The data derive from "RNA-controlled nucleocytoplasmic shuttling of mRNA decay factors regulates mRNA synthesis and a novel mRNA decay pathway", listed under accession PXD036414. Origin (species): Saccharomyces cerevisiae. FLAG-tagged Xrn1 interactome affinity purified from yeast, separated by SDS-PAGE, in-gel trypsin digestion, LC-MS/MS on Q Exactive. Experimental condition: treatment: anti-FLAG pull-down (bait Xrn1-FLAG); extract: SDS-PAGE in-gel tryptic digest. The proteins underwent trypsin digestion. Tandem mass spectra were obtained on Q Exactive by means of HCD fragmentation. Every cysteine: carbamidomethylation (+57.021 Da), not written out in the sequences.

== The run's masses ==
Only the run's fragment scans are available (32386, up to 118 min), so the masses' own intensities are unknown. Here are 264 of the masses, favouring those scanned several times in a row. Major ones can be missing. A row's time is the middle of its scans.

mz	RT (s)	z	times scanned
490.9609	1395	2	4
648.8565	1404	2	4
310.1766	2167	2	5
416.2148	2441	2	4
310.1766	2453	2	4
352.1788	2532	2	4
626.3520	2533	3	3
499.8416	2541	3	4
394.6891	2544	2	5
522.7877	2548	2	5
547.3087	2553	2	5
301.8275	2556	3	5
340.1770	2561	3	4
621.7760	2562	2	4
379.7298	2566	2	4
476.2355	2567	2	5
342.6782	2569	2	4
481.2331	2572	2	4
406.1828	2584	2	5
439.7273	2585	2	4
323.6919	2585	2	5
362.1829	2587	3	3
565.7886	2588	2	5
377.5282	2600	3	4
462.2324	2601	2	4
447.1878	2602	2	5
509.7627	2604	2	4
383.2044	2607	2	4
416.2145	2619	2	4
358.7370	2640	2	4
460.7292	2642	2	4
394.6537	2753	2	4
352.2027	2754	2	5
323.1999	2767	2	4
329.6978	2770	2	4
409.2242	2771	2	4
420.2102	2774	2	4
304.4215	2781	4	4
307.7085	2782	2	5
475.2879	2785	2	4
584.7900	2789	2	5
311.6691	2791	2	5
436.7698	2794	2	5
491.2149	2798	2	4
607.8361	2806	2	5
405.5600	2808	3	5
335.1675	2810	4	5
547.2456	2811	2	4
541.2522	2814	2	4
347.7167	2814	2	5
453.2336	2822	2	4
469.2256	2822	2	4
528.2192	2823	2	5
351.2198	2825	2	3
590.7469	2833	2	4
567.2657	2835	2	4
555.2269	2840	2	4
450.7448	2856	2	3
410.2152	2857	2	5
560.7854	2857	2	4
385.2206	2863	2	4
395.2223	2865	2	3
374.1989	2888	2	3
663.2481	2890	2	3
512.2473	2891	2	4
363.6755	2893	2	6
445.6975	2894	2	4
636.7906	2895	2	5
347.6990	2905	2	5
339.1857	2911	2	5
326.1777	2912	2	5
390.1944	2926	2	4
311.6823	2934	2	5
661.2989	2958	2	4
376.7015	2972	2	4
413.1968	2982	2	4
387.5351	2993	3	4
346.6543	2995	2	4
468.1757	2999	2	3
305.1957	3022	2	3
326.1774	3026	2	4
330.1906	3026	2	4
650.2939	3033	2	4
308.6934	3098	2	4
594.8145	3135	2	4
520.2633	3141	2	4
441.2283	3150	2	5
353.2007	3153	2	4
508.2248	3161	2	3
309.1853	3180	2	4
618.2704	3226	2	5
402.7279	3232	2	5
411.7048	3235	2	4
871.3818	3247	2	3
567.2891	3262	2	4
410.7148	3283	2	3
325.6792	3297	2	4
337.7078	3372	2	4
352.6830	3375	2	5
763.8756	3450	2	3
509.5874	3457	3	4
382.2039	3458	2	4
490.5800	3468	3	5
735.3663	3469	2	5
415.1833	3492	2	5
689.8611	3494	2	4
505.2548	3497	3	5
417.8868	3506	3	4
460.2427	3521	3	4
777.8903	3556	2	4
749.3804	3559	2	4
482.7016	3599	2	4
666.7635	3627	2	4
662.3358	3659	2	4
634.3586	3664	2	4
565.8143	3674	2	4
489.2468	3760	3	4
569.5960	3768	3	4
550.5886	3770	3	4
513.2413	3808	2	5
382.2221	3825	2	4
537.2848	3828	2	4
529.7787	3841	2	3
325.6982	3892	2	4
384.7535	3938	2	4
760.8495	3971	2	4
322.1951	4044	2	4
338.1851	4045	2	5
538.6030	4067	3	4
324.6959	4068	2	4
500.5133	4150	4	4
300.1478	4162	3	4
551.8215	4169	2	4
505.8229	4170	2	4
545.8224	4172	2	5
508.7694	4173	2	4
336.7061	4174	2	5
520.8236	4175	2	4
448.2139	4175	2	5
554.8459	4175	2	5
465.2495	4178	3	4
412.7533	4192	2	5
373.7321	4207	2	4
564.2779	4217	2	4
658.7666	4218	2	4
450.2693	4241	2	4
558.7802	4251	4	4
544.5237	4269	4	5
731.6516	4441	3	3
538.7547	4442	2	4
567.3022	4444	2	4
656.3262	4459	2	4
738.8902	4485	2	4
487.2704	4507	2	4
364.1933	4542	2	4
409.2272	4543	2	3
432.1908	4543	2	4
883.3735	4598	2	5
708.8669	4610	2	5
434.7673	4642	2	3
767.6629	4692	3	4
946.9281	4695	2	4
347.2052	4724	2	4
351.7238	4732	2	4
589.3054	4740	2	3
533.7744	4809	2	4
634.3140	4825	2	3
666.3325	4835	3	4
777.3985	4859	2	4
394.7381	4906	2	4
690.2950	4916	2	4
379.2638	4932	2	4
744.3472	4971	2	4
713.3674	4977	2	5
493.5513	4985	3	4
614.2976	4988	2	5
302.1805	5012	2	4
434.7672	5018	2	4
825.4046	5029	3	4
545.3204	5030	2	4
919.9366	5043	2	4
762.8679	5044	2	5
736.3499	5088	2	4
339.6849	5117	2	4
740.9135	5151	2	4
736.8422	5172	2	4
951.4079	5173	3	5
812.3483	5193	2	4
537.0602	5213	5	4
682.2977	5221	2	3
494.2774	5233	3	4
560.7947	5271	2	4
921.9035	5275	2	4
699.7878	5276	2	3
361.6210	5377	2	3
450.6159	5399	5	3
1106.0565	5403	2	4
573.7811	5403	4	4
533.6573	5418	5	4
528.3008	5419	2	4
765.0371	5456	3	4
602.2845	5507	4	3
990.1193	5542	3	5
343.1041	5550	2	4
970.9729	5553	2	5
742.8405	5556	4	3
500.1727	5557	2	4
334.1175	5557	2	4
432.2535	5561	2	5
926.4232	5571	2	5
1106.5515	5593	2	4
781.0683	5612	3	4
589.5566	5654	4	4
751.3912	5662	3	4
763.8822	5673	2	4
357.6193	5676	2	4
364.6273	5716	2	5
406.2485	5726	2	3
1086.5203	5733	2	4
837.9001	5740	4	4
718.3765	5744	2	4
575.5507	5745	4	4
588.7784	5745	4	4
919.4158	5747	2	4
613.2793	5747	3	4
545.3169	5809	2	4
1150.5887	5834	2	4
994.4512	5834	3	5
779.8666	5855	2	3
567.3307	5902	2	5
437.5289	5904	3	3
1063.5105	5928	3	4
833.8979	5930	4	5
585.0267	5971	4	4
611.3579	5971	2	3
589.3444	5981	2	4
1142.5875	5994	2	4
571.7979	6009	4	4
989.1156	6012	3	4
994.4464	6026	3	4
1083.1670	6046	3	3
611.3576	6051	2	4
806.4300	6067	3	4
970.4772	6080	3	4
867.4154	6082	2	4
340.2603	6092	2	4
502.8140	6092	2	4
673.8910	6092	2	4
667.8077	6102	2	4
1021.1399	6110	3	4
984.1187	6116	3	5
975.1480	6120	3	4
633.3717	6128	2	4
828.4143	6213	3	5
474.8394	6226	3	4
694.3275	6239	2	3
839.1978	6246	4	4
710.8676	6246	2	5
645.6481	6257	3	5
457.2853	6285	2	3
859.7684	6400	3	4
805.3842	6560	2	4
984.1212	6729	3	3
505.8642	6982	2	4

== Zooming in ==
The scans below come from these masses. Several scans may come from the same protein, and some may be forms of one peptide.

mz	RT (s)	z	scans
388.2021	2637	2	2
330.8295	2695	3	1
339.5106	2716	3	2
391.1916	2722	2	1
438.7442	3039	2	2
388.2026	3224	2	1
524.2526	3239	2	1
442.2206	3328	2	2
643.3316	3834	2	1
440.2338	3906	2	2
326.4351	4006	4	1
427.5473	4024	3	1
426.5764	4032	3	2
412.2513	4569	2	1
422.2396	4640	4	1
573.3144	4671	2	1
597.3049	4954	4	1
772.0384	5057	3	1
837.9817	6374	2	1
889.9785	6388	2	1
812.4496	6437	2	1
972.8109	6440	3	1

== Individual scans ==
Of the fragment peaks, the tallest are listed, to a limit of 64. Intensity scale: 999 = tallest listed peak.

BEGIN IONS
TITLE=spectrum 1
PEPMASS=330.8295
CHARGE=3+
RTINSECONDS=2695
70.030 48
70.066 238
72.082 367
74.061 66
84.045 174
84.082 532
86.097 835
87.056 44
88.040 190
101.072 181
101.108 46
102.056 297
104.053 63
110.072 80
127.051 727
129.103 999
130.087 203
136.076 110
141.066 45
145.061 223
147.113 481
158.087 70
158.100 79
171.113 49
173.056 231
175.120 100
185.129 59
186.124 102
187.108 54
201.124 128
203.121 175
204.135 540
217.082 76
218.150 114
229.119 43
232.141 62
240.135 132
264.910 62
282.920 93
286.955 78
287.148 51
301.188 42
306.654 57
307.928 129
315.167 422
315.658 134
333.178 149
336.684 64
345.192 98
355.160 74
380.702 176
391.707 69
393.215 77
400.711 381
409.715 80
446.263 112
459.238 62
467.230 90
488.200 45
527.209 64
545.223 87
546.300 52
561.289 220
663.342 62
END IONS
Assignment: GDEKDLEGK
Conf.: very high, 99%
Protein: Elongation factor 2 (EFT1, P32324)
Fragment ions:
| m/z | ion |
|---|---|
| 74.061 | y1++ |
| 84.045 | imm(E-H2O) |
| 84.082 | imm(K-NH3) |
| 86.097 | imm(L/I) |
| 88.040 | imm(D) |
| 101.108 | imm(K) |
| 102.056 | imm(E) |
| 129.103 | y1-H2O+ |
| 130.087 | y1-NH3+ |
| 145.061 | a2+ |
| 147.113 | y1+ |
| 158.087 | y3-H2O++ |
| 173.056 | b2+ |
| 186.124 | y2-H2O+ |
| 187.108 | y2-NH3+ |
| 201.124 | DL-CO internal |
| 204.135 | y2+ |
| 229.119 | DL internal |
| 315.167 | y3-H2O+ |
| 333.178 | y3+ |
| 336.684 | y6-NH3++ |
| 345.192 | y6++ |
| 400.711 | y7-H2O++ |
| 409.715 | y7++ |
| 446.263 | y4+ |
| 467.230 | y8++ |
| 488.200 | DEKD internal |
| 527.209 | b5-H2O+ |
| 545.223 | b5+ |
| 561.289 | y5+ |

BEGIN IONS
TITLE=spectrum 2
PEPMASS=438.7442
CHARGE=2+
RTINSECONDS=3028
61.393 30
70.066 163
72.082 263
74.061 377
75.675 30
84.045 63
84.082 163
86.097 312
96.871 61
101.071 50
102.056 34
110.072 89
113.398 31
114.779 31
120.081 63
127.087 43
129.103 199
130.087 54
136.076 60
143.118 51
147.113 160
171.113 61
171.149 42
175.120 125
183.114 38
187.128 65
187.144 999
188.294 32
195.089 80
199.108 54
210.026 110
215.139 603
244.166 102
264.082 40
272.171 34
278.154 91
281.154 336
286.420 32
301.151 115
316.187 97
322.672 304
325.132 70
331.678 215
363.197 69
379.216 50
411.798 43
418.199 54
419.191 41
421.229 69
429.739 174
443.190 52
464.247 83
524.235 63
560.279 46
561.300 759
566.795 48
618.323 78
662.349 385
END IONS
Assignment: TLTPTSTR
Conf.: very high, 99%
Protein: Long-chain-fatty-acid--CoA ligase 4 (FAA4, P47912)
Fragment ions:
| m/z | ion |
|---|---|
| 70.066 | imm(P) |
| 74.061 | a1+ |
| 86.097 | imm(L/I) |
| 171.113 | TP-CO internal |
| 175.120 | y1+ |
| 187.144 | a2+ |
| 199.108 | TP internal |
| 215.139 | b2+ |
| 281.154 | y5++ |
| 316.187 | b3+ |
| 322.672 | y6-H2O++ |
| 331.678 | y6++ |
| 363.197 | y3+ |
| 379.216 | y7-H2O++ |
| 429.739 | parent-H2O++ |
| 464.247 | y4+ |
| 561.300 | y5+ |
| 662.349 | y6+ |

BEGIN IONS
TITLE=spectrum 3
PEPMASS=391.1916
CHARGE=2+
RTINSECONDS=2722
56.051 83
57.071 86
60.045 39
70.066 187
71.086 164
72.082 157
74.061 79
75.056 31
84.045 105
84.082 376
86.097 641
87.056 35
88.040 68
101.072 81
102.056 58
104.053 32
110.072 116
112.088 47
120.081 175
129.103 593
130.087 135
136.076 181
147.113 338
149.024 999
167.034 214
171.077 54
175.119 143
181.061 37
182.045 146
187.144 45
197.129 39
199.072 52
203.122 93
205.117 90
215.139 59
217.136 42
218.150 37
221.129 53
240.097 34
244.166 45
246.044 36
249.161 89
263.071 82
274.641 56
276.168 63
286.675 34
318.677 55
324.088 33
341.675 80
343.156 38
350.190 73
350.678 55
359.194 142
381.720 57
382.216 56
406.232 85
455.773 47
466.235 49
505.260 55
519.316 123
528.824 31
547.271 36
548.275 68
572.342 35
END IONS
Assignment: DM[+15.9949]LSTAK
Conf.: very high, 98%
Protein: Long-chain-fatty-acid--CoA ligase 4 (FAA4, P47912)
Fragment ions:
| m/z | ion |
|---|---|
| 60.045 | imm(S) |
| 74.061 | imm(T) |
| 84.082 | imm(K-NH3) |
| 86.097 | imm(L/I) |
| 88.040 | a1+ |
| 104.053 | imm(M) |
| 129.103 | y1-H2O+ |
| 130.087 | y1-NH3+ |
| 147.113 | y1+ |
| 199.072 | b2-CH4SO+ |
| 218.150 | y2+ |
| 263.071 | b2+ |
| 359.194 | parent-CH4SO++ |
| 406.232 | y4+ |
| 519.316 | y5+ |

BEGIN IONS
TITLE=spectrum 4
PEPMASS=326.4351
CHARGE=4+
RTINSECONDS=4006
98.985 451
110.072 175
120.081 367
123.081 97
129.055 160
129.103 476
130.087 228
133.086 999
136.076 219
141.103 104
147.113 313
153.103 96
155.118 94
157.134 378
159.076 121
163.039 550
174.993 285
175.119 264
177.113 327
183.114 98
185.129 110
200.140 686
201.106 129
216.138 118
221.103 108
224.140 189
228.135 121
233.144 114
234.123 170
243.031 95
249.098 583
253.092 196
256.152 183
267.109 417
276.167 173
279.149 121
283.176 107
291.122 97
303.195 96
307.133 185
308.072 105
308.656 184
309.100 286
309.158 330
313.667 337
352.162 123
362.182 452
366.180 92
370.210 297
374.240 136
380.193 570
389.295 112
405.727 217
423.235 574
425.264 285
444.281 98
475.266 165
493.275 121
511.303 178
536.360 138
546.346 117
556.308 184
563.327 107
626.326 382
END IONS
Assignment: EHLLAIDHVQK
Conf.: very high, 99%
Protein: 1,3-beta-glucan synthase component FKS1 (FKS1, P38631) (or a close relative)
Fragment ions:
| m/z | ion |
|---|---|
| 110.072 | imm(H) |
| 129.103 | y1-H2O+ |
| 130.087 | y1-NH3+ |
| 147.113 | y1+ |
| 249.098 | b2-H2O+ |
| 256.152 | y4++ |
| 267.109 | b2+ |
| 313.667 | y5++ |
| 352.162 | DHV internal |
| 362.182 | b3-H2O+ |
| 366.180 | IDH internal |
| 370.210 | y6++ |
| 374.240 | y3+ |
| 380.193 | b3+ |
| 405.727 | y7++ |
| 475.266 | b4-H2O+ |
| 493.275 | b4+ |
| 511.303 | y4+ |
| 626.326 | y5+ |

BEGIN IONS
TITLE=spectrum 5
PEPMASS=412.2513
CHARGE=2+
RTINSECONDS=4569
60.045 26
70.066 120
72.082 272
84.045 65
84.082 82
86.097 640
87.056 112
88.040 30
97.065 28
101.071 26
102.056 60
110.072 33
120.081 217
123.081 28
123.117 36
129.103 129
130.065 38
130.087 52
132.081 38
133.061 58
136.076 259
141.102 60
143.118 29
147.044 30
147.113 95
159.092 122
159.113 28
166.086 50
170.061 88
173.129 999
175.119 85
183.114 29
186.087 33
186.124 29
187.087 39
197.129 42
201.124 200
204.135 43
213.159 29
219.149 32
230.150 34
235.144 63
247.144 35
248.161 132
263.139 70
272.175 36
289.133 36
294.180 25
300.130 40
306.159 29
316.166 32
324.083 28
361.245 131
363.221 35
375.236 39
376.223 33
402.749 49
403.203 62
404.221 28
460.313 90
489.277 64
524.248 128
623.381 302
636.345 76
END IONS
Assignment: SLYVLTK
Conf.: very high, 98%
Protein: Nucleoporin NUP133 (NUP133, P36161)
Fragment ions:
| m/z | ion |
|---|---|
| 60.045 | a1+ |
| 72.082 | imm(V) |
| 84.082 | imm(K-NH3) |
| 86.097 | imm(L/I) |
| 129.103 | y1-H2O+ |
| 130.087 | y1-NH3+ |
| 136.076 | imm(Y) |
| 147.113 | y1+ |
| 173.129 | a2+ |
| 183.114 | b2-H2O+ |
| 201.124 | b2+ |
| 213.159 | VL internal |
| 230.150 | y2-H2O+ |
| 235.144 | YV-CO internal |
| 248.161 | y2+ |
| 263.139 | YV internal |
| 361.245 | y3+ |
| 376.223 | LYV internal |
| 460.313 | y4+ |
| 623.381 | y5+ |

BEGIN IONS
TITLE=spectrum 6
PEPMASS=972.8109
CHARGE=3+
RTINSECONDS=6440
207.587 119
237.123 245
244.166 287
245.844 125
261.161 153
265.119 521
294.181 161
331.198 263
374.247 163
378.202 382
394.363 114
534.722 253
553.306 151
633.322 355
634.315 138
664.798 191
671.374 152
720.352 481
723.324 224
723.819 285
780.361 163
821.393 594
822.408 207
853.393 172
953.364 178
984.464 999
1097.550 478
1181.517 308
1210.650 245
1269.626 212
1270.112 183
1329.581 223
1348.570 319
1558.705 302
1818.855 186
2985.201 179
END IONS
Assignment: none found

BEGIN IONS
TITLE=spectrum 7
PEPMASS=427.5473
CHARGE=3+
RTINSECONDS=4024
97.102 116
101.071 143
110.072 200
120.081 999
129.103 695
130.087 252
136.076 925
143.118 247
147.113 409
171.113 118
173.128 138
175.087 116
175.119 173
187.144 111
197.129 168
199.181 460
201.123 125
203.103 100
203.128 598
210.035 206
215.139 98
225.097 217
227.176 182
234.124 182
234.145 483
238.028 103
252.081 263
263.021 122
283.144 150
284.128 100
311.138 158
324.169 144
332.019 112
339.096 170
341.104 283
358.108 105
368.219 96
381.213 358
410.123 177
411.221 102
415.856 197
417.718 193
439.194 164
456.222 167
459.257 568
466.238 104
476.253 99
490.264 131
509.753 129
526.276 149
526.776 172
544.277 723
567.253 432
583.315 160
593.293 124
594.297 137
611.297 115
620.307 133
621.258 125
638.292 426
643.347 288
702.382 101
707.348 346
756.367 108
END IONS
Assignment: SHVDQAVYFSK
Conf.: very high, 99%
Protein: Nucleoporin NUP133 (NUP133, P36161)
Fragment ions:
| m/z | ion |
|---|---|
| 101.071 | imm(Q) |
| 110.072 | imm(H) |
| 120.081 | imm(F) |
| 129.103 | y1-H2O+ |
| 130.087 | y1-NH3+ |
| 136.076 | imm(Y) |
| 143.118 | AV-CO internal |
| 147.113 | y1+ |
| 171.113 | AV internal |
| 225.097 | b2+ |
| 234.145 | y2+ |
| 284.128 | b5++ |
| 311.138 | b6-NH3++ |
| 324.169 | b3+ |
| 381.213 | y3+ |
| 439.194 | b4+ |
| 544.277 | y4+ |
| 567.253 | b5+ |
| 621.258 | b6-NH3+ |
| 638.292 | b6+ |
| 643.347 | y5+ |

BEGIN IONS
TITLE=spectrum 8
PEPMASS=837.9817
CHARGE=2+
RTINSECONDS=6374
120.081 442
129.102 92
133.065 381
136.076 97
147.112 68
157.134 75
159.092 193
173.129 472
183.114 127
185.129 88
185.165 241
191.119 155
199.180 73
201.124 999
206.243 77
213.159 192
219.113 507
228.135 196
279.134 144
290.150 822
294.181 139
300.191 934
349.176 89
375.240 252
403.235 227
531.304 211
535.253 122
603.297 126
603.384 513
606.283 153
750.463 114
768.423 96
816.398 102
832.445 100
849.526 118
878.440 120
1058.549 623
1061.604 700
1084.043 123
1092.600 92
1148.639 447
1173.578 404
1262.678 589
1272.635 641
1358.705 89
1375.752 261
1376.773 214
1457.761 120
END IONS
Assignment: TVVINSPDVFPVIFK
Conf.: very high, 99%
Protein: Nucleoporin NUP133 (NUP133, P36161)
Fragment ions:
| m/z | ion |
|---|---|
| 120.081 | imm(F) |
| 129.102 | y1-H2O+ |
| 147.112 | y1+ |
| 173.129 | a2+ |
| 183.114 | b2-H2O+ |
| 185.165 | VI-CO internal |
| 201.124 | b2+ |
| 213.159 | VI internal |
| 228.135 | IN internal |
| 294.181 | y2+ |
| 300.191 | b3+ |
| 531.304 | y9++ |
| 603.384 | y5+ |
| 750.463 | y6+ |
| 849.526 | y7+ |
| 1061.604 | y9+ |
| 1148.639 | y10+ |
| 1262.678 | y11+ |
| 1375.752 | y12+ |

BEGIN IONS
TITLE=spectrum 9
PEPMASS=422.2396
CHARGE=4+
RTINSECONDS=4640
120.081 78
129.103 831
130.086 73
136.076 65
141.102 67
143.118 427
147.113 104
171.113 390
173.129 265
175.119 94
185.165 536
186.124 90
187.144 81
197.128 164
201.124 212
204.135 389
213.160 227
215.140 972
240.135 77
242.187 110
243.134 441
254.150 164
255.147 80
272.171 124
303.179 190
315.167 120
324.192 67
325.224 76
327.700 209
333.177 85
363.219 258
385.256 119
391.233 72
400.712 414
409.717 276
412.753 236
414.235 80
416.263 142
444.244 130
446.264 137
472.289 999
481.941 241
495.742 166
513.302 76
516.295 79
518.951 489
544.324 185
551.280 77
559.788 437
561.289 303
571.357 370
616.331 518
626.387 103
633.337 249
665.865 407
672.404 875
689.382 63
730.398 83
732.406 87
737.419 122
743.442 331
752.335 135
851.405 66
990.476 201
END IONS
Against scan 1, the neutral mass is about 695.46 Da heavier. Shared peaks include that scan's y1+, y2+, y3+, y4+, y5+ and y7++.
Assignment: LEIVLKGDEKDLEGK
Conf.: very high, 99%
Protein: Elongation factor 2 (EFT1, P32324)
Fragment ions:
| m/z | ion |
|---|---|
| 129.103 | y1-H2O+ |
| 130.086 | y1-NH3+ |
| 147.113 | y1+ |
| 186.124 | y2-H2O+ |
| 204.135 | y2+ |
| 215.140 | a2+ |
| 243.134 | b2+ |
| 315.167 | y3-H2O+ |
| 333.177 | y3+ |
| 400.712 | y7-H2O++ |
| 409.717 | y7++ |
| 414.235 | b11+++ |
| 444.244 | y12+++ |
| 446.264 | y4+ |
| 481.941 | y13+++ |
| 495.742 | y9++ |
| 551.280 | y10-NH3++ |
| 559.788 | y10++ |
| 561.289 | y5+ |
| 616.331 | y11++ |
| 665.865 | y12++ |
| 689.382 | y6+ |
| 990.476 | y9+ |
Looks chimeric with: VATVSLPR (2+, m/z 421.76): b2+ 171.113, y1+ 175.119, y2+ 272.171, y3+ 385.256, y4+ 472.289, y5+ 571.357, y6+ 672.404, y7+ 743.442

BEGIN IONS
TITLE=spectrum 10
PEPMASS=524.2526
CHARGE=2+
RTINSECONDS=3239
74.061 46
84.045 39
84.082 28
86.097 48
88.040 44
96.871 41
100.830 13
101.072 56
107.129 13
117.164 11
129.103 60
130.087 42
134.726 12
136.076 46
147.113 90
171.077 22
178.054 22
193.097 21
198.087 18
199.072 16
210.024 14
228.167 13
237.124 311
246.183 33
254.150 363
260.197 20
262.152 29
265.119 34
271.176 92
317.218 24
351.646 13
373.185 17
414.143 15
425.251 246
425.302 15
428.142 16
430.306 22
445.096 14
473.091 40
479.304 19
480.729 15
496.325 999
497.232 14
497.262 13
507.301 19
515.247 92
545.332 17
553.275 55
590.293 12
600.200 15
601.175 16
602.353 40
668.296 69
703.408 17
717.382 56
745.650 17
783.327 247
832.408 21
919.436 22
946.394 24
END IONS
Assignment: QSDN[+0.9840]GDLAVK
Conf.: very high, 99%
Protein: Phenylalanine--tRNA ligase beta subunit (FRS1, P15624)
Fragment ions:
| m/z | ion |
|---|---|
| 84.045 | imm(Q-NH3) |
| 84.082 | imm(K-NH3) |
| 86.097 | imm(L/I) |
| 88.040 | imm(D) |
| 101.072 | a1+ |
| 129.103 | y1-H2O+ |
| 130.087 | y1-NH3+ |
| 147.113 | y1+ |
| 198.087 | b2-H2O+ |
| 199.072 | b2-NH3+ |
| 246.183 | y2+ |
| 317.218 | y3+ |
| 428.142 | b4-H2O+ |
| 430.306 | y4+ |
| 515.247 | parent-H2O++ |
| 545.332 | y5+ |
| 600.200 | b6-H2O+ |
| 601.175 | b6-NH3+ |
| 602.353 | y6+ |
| 717.382 | y7+ |
| 832.408 | y8+ |
| 919.436 | y9+ |

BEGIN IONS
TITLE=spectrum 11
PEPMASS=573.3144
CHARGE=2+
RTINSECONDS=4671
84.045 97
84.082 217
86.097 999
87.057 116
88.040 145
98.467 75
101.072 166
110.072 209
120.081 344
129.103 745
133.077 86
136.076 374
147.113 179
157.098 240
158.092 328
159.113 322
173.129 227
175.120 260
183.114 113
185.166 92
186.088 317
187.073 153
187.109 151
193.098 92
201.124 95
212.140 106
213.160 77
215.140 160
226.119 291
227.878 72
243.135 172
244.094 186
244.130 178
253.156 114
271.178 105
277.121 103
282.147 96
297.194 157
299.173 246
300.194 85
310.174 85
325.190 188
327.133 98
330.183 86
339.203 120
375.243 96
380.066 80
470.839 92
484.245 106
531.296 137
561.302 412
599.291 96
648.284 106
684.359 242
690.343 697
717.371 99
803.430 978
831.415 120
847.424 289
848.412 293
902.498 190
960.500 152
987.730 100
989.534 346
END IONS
Assignment: GVSVLEGESIR
Conf.: very high, 99%
Protein: SAGA complex/transcription factor TFIID complex subunit TAF6 (TAF6, P53040)
Fragment ions:
| m/z | ion |
|---|---|
| 84.045 | imm(E-H2O) |
| 86.097 | imm(L/I) |
| 129.103 | a2+ |
| 157.098 | b2+ |
| 158.092 | y1-NH3+ |
| 159.113 | VS-CO internal |
| 173.129 | SI-CO internal |
| 175.120 | y1+ |
| 183.114 | SI-H2O internal |
| 185.166 | VL-CO internal |
| 187.073 | EG internal |
| 187.109 | VS internal |
| 201.124 | SI internal |
| 213.160 | VL internal |
| 215.140 | LE-CO internal |
| 226.119 | b3-H2O+ |
| 243.135 | LE internal |
| 244.130 | b3+ |
| 271.178 | y2-NH3+ |
| 300.194 | SVL internal |
| 325.190 | b4-H2O+ |
| 561.302 | y5+ |
| 690.343 | y6+ |
| 803.430 | y7+ |
| 902.498 | y8+ |
| 989.534 | y9+ |

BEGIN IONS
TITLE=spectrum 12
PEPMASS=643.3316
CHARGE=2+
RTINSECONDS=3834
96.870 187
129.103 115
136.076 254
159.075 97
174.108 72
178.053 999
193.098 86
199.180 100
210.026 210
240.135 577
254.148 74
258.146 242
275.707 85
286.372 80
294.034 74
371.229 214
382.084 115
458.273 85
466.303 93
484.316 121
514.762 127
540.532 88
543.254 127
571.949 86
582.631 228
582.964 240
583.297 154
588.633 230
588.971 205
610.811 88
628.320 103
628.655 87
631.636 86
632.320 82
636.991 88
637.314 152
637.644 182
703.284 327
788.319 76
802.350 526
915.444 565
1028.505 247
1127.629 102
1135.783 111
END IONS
Assignment: GTVIIVCSDGHK
Conf.: very high, 99%
Protein: UTP--glucose-1-phosphate uridylyltransferase (UGP1, P32861)
Fragment ions:
| m/z | ion |
|---|---|
| 129.103 | y1-H2O+ |
| 159.075 | b2+ |
| 240.135 | b3-H2O+ |
| 258.146 | b3+ |
| 371.229 | b4+ |
| 466.303 | b5-H2O+ |
| 484.316 | b5+ |
| 514.762 | y9++ |
| 543.254 | y5+ |
| 703.284 | y6+ |
| 802.350 | y7+ |
| 915.444 | y8+ |
| 1028.505 | y9+ |

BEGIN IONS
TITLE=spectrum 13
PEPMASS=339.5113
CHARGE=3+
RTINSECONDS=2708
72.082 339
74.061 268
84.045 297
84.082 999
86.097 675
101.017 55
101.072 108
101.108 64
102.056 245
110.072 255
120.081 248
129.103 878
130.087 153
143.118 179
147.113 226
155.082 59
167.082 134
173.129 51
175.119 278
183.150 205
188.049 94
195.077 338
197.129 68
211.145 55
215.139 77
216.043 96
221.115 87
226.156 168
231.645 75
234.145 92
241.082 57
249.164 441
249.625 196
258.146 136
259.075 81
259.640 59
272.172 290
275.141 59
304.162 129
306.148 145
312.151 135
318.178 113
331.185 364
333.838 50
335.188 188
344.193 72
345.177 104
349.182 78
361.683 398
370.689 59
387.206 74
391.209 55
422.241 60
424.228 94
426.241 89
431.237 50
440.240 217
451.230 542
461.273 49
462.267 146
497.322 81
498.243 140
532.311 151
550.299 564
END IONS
Assignment: M[+15.9949]SLHAVQSK
Conf.: very high, 99%
Protein: Phenylalanine--tRNA ligase beta subunit (FRS1, P15624)
Fragment ions:
| m/z | ion |
|---|---|
| 72.082 | imm(V) |
| 74.061 | y1++ |
| 84.045 | imm(Q-NH3) |
| 84.082 | imm(K-NH3) |
| 86.097 | imm(L/I) |
| 101.072 | imm(Q) |
| 101.108 | imm(K) |
| 110.072 | imm(H) |
| 129.103 | y1-H2O+ |
| 130.087 | y1-NH3+ |
| 147.113 | y1+ |
| 234.145 | y2+ |
| 258.146 | y5-NH3++ |
| 318.178 | parent-CH4SO+++ |
| 333.838 | parent-NH3+++ |
| 335.188 | y6++ |
| 344.193 | y3-H2O+ |
| 345.177 | y3-NH3+ |
| 426.241 | y8-H2O++ |
| 461.273 | y4+ |
| 532.311 | y5+ |

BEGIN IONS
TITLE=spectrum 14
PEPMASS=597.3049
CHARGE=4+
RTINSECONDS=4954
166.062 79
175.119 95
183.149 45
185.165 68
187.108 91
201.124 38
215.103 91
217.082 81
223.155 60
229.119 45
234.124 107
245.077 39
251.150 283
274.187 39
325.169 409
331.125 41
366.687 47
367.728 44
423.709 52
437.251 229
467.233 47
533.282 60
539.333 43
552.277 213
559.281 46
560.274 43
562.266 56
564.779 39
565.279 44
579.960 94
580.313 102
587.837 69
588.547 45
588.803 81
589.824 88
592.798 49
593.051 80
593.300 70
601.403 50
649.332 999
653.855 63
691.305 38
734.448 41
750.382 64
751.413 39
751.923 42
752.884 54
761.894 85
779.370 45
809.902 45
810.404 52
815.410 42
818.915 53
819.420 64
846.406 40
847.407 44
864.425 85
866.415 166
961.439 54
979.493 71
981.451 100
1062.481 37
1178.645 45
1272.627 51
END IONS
Assignment: LHSELKLDELQTDNTPDYVR
Conf.: very high, 99%
Protein: Threonine dehydratase, mitochondrial (ILV1, P00927)
Fragment ions:
| m/z | ion |
|---|---|
| 175.119 | y1+ |
| 201.124 | LD-CO internal |
| 217.082 | SE internal |
| 223.155 | a2+ |
| 229.119 | LD internal |
| 245.077 | DE internal |
| 251.150 | b2+ |
| 274.187 | y2+ |
| 325.169 | y5++ |
| 331.125 | TDN internal |
| 366.687 | y6-H2O++ |
| 423.709 | y7-H2O++ |
| 437.251 | y3+ |
| 533.282 | b9++ |
| 552.277 | y4+ |
| 579.960 | b15+++ |
| 580.313 | b5+ |
| 589.824 | b10++ |
| 592.798 | parent-H2O++++ |
| 593.051 | parent-NH3++++ |
| 593.300 | parent-NH3++++ 13C |
| 649.332 | y5+ |
| 653.855 | b11++ |
| 750.382 | y6+ |
| 752.884 | b13-H2O++ |
| 761.894 | b13++ |
| 809.902 | b14-H2O++ |
| 810.404 | b14-NH3++ |
| 818.915 | b14++ |
| 819.420 | b14++ 13C |
| 846.406 | y7-H2O+ |
| 864.425 | y7+ |
| 961.439 | y8-H2O+ |
| 1062.481 | y9-H2O+ |
| 1178.645 | b10+ |

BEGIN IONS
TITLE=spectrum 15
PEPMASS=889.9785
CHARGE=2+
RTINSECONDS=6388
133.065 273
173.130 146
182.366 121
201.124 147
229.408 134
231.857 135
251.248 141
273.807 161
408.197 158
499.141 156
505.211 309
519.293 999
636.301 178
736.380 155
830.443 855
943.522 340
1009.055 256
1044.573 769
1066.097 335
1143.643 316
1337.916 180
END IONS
Assignment: EVFM[+15.9949]LVTLPDVPGAFK
Conf.: high, 90%
Protein: Threonine dehydratase, mitochondrial (ILV1, P00927)
Fragment ions:
| m/z | ion |
|---|---|
| 201.124 | a2+ |
| 408.197 | FM[+15.9949]L internal |
| 505.211 | b4-H2O+ |
| 519.293 | y5+ |
| 636.301 | b5+ |
| 830.443 | y8+ |
| 943.522 | y9+ |
| 1044.573 | y10+ |
| 1143.643 | y11+ |

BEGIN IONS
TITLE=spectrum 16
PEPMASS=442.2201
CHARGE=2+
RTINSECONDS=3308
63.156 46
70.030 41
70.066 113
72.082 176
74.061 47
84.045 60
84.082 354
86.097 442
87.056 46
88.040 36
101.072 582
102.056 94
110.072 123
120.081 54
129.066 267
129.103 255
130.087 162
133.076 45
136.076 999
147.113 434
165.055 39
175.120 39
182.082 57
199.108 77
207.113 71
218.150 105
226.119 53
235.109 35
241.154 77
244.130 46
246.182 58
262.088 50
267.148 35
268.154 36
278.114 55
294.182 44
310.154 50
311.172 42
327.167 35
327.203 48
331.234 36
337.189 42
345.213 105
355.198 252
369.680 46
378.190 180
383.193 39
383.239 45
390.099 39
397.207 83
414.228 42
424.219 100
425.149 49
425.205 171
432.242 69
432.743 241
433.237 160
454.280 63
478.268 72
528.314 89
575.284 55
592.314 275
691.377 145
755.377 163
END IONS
Assignment: GAYNM[+15.9949]IAK
Conf.: very high, 99%
Protein: Threonine dehydratase, mitochondrial (ILV1, P00927)
Fragment ions:
| m/z | ion |
|---|---|
| 84.082 | imm(K-NH3) |
| 86.097 | imm(L/I) |
| 87.056 | imm(N) |
| 101.072 | a2+ |
| 129.066 | b2+ |
| 129.103 | y1-H2O+ |
| 130.087 | y1-NH3+ |
| 136.076 | imm(Y) |
| 147.113 | y1+ |
| 207.113 | AY-CO internal |
| 218.150 | y2+ |
| 235.109 | AY internal |
| 262.088 | NM[+15.9949] internal |
| 278.114 | YN internal |
| 331.234 | y3+ |
| 369.680 | y6-NH3++ |
| 378.190 | y6++ |
| 425.149 | YNM[+15.9949] internal |
| 478.268 | y4+ |
| 528.314 | y5-CH4SO+ |
| 575.284 | y5-NH3+ |
| 592.314 | y5+ |
| 691.377 | y6-CH4SO+ |
| 755.377 | y6+ |

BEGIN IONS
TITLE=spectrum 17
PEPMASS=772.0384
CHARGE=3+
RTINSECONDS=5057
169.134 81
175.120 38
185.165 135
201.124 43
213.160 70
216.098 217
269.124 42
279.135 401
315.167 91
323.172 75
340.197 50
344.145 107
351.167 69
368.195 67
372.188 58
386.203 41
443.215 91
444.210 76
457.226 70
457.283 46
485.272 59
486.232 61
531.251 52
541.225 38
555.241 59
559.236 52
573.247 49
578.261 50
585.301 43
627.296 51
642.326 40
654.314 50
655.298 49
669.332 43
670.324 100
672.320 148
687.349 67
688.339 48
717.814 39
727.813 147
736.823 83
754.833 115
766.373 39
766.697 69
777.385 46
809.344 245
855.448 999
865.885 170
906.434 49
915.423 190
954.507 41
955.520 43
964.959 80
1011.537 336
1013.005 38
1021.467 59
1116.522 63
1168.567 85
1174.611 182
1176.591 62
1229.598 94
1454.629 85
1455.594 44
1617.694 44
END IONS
Assignment: LGSQVVLYGNDFDEAKAECAK
Conf.: high, 90%
Protein: Threonine dehydratase, mitochondrial (ILV1, P00927)
Fragment ions:
| m/z | ion |
|---|---|
| 201.124 | y2-NH3+ |
| 315.167 | SQV internal |
| 368.195 | b4-H2O+ |
| 372.188 | GSQV internal |
| 386.203 | b4+ |
| 444.210 | DEAK internal |
| 485.272 | b5+ |
| 578.261 | y5+ |
| 688.339 | y6-H2O+ |
| 727.813 | y13++ |
| 766.373 | parent-NH3+++ |
| 777.385 | y7+ |
| 809.344 | y14++ |
| 865.885 | y15++ |
| 906.434 | y8+ |
| 915.423 | y16++ |
| 964.959 | y17++ |
| 1021.467 | y9+ |
| 1454.629 | y13+ |
| 1617.694 | y14+ |

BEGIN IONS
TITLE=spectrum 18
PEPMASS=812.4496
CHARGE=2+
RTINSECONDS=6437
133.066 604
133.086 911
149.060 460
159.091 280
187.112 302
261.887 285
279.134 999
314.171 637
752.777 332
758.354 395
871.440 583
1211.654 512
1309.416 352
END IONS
Assignment: AEIVLNILTTM[+15.9949]FSR
Conf.: high, 90%
Protein: Phenylalanine--tRNA ligase beta subunit (FRS1, P15624)
Fragment ions:
| m/z | ion |
|---|---|
| 314.171 | b3+ |
| 758.354 | y6+ |
| 871.440 | y7+ |
| 1211.654 | y10+ |

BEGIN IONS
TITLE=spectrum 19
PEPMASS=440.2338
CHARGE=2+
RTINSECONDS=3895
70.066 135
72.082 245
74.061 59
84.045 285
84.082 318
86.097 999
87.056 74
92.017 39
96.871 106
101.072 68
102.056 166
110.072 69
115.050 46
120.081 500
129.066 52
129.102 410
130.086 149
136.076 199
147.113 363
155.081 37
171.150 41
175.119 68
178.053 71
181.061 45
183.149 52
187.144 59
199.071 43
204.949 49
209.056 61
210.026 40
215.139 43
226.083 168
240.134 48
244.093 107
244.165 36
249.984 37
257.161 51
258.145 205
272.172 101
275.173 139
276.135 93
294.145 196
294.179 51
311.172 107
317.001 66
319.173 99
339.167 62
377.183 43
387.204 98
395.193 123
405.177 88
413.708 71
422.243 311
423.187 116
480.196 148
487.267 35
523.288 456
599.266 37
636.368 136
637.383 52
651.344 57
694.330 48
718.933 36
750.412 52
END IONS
Assignment: ENLTFQK
Conf.: very high, 99%
Protein: Threonine dehydratase, mitochondrial (ILV1, P00927)
Fragment ions:
| m/z | ion |
|---|---|
| 74.061 | imm(T) |
| 84.045 | imm(E-H2O) |
| 84.082 | imm(K-NH3) |
| 86.097 | imm(L/I) |
| 87.056 | imm(N) |
| 101.072 | imm(Q) |
| 102.056 | a1+ |
| 120.081 | imm(F) |
| 129.102 | y1-H2O+ |
| 130.086 | y1-NH3+ |
| 147.113 | y1+ |
| 187.144 | LT-CO internal |
| 215.139 | LT internal |
| 226.083 | b2-H2O+ |
| 244.093 | b2+ |
| 257.161 | y2-H2O+ |
| 258.145 | y2-NH3+ |
| 275.173 | y2+ |
| 276.135 | FQ internal |
| 339.167 | b3-H2O+ |
| 377.183 | TFQ internal |
| 422.243 | y3+ |
| 523.288 | y4+ |
| 636.368 | y5+ |
| 750.412 | y6+ |

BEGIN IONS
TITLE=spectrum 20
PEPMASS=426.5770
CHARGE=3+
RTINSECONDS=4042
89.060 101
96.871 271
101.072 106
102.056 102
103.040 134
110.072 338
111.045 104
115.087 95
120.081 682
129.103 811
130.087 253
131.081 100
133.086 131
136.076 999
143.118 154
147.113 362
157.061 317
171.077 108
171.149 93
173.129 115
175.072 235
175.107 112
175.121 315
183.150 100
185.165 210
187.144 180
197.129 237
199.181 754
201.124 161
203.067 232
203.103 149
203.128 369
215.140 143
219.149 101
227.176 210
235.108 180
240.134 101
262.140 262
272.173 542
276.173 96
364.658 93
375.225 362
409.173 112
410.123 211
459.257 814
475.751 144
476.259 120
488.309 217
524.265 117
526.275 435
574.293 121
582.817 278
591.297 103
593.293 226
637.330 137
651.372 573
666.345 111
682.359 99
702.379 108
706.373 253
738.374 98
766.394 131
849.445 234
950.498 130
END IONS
Assignment: ILTTFKDPSQK
Conf.: very high, 99%
Protein: NET1-associated nuclear protein 1 (NAN1, Q02931)
Fragment ions:
| m/z | ion |
|---|---|
| 101.072 | imm(Q) |
| 120.081 | imm(F) |
| 129.103 | y1-H2O+ |
| 130.087 | y1-NH3+ |
| 147.113 | y1+ |
| 199.181 | a2+ |
| 227.176 | b2+ |
| 459.257 | y4+ |
| 475.751 | y8++ |
| 526.275 | y9++ |
| 582.817 | y10++ |
| 702.379 | y6+ |
| 849.445 | y7+ |
| 950.498 | y8+ |

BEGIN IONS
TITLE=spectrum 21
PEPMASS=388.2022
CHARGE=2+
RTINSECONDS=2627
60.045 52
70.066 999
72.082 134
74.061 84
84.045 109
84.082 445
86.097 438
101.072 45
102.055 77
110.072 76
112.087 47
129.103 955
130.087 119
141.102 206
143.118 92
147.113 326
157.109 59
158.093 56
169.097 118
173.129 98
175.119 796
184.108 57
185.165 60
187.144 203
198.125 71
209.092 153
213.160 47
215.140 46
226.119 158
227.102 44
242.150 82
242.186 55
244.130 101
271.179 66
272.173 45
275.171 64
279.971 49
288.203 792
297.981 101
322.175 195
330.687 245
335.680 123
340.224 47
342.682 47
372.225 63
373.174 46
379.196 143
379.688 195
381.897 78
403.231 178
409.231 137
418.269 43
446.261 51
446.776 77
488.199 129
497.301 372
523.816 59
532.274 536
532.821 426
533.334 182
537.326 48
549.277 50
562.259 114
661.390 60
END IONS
Assignment: ISGDDIR
Conf.: low, 45%
Alternative assignments: GISDDIR (very low, 15%)
More than one peptide fits the precursor and some of the fragments.
Protein: T-complex protein 1 subunit alpha (TCP1, P12612), if the peptide is right
Fragment ions under the best match:
| m/z | ion |
|---|---|
| 60.045 | imm(S) |
| 86.097 | imm(L/I) |
| 112.087 | imm(R-NH3) |
| 157.109 | y1-H2O+ |
| 158.093 | y1-NH3+ |
| 173.129 | a2+ |
| 175.119 | y1+ |
| 271.179 | y2-NH3+ |
| 288.203 | y2+ |
| 373.174 | b4+ |
| 379.196 | parent-H2O++ |
| 379.688 | parent-NH3++ |
| 403.231 | y3+ |
| 488.199 | b5+ |

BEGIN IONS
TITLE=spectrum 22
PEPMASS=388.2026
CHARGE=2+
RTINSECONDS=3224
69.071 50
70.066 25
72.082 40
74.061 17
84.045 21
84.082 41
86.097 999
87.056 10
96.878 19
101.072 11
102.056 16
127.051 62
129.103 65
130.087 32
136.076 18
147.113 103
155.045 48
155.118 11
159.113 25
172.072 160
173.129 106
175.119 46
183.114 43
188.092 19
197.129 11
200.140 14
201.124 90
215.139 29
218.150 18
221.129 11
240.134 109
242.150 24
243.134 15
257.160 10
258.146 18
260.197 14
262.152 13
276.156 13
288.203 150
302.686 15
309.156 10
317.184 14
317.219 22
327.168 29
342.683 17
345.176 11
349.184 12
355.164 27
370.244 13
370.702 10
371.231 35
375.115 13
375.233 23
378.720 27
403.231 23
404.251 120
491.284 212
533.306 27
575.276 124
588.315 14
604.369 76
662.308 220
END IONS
Assignment: ISGDDIR
Conf.: very high, 99%
Protein: T-complex protein 1 subunit alpha (TCP1, P12612)
Fragment ions:
| m/z | ion |
|---|---|
| 86.097 | imm(L/I) |
| 173.129 | a2+ |
| 175.119 | y1+ |
| 183.114 | b2-H2O+ |
| 201.124 | b2+ |
| 240.134 | b3-H2O+ |
| 258.146 | b3+ |
| 288.203 | y2+ |
| 355.164 | b4-H2O+ |
| 375.115 | SGDD internal |
| 403.231 | y3+ |
| 575.276 | y5+ |
| 662.308 | y6+ |
Looks chimeric with: GNISSGLK (2+, m/z 388.22): y1+ 147.113, b2+ 172.072, y2+ 260.197, y3+ 317.219, y4+ 404.251, y5+ 491.284, y6+ 604.369

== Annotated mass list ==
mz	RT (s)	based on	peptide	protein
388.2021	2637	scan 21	ISGDDIR (only a guess)	TCP1, if the peptide is right
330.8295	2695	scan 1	GDEKDLEGK	EFT1
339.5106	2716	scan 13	M[+15.9949]SLHAVQSK	FRS1
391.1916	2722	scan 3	DM[+15.9949]LSTAK	FAA4
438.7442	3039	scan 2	TLTPTSTR	FAA4
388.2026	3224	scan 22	ISGDDIR	TCP1
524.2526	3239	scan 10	QSDN[+0.9840]GDLAVK	FRS1
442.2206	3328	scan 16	GAYNM[+15.9949]IAK	ILV1
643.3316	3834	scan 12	GTVIIVCSDGHK	UGP1
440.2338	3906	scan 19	ENLTFQK	ILV1
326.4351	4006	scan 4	EHLLAIDHVQK	FKS1 (or a close relative)
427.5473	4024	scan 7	SHVDQAVYFSK	NUP133
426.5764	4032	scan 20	ILTTFKDPSQK	NAN1
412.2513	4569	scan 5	SLYVLTK	NUP133
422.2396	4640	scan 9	LEIVLKGDEKDLEGK	EFT1
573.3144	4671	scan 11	GVSVLEGESIR	TAF6
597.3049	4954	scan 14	LHSELKLDELQTDNTPDYVR	ILV1
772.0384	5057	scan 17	LGSQVVLYGNDFDEAKAECAK	ILV1
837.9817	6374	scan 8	TVVINSPDVFPVIFK	NUP133
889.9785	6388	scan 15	EVFM[+15.9949]LVTLPDVPGAFK	ILV1
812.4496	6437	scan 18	AEIVLNILTTM[+15.9949]FSR	FRS1
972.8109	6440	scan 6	no label	-

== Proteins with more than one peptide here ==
- Scans 1 and 9: 2 peptides of Elongation factor 2 (EFT1, P32324). These scans cover residues 303-317 of its 842 residues.
- Scans 2 and 3: 2 peptides of Long-chain-fatty-acid--CoA ligase 4 (FAA4, P47912). These scans cover residues 340-347 and 634-640 of its 694 residues.
- Scans 5, 7 and 8: 3 peptides of Nucleoporin NUP133 (NUP133, P36161). These scans cover residues 464-470, 496-506 and 633-647 of its 1157 residues.
- Scans 10, 13 and 18: 3 peptides of Phenylalanine--tRNA ligase beta subunit (FRS1, P15624). These scans cover residues 252-265, 324-332 and 422-431 of its 595 residues.
- Scans 14, 15, 16, 17 and 19: 5 peptides of Threonine dehydratase, mitochondrial (ILV1, P00927). These scans cover residues 46-65, 112-119, 171-191, 392-407 and 546-552 of its 576 residues.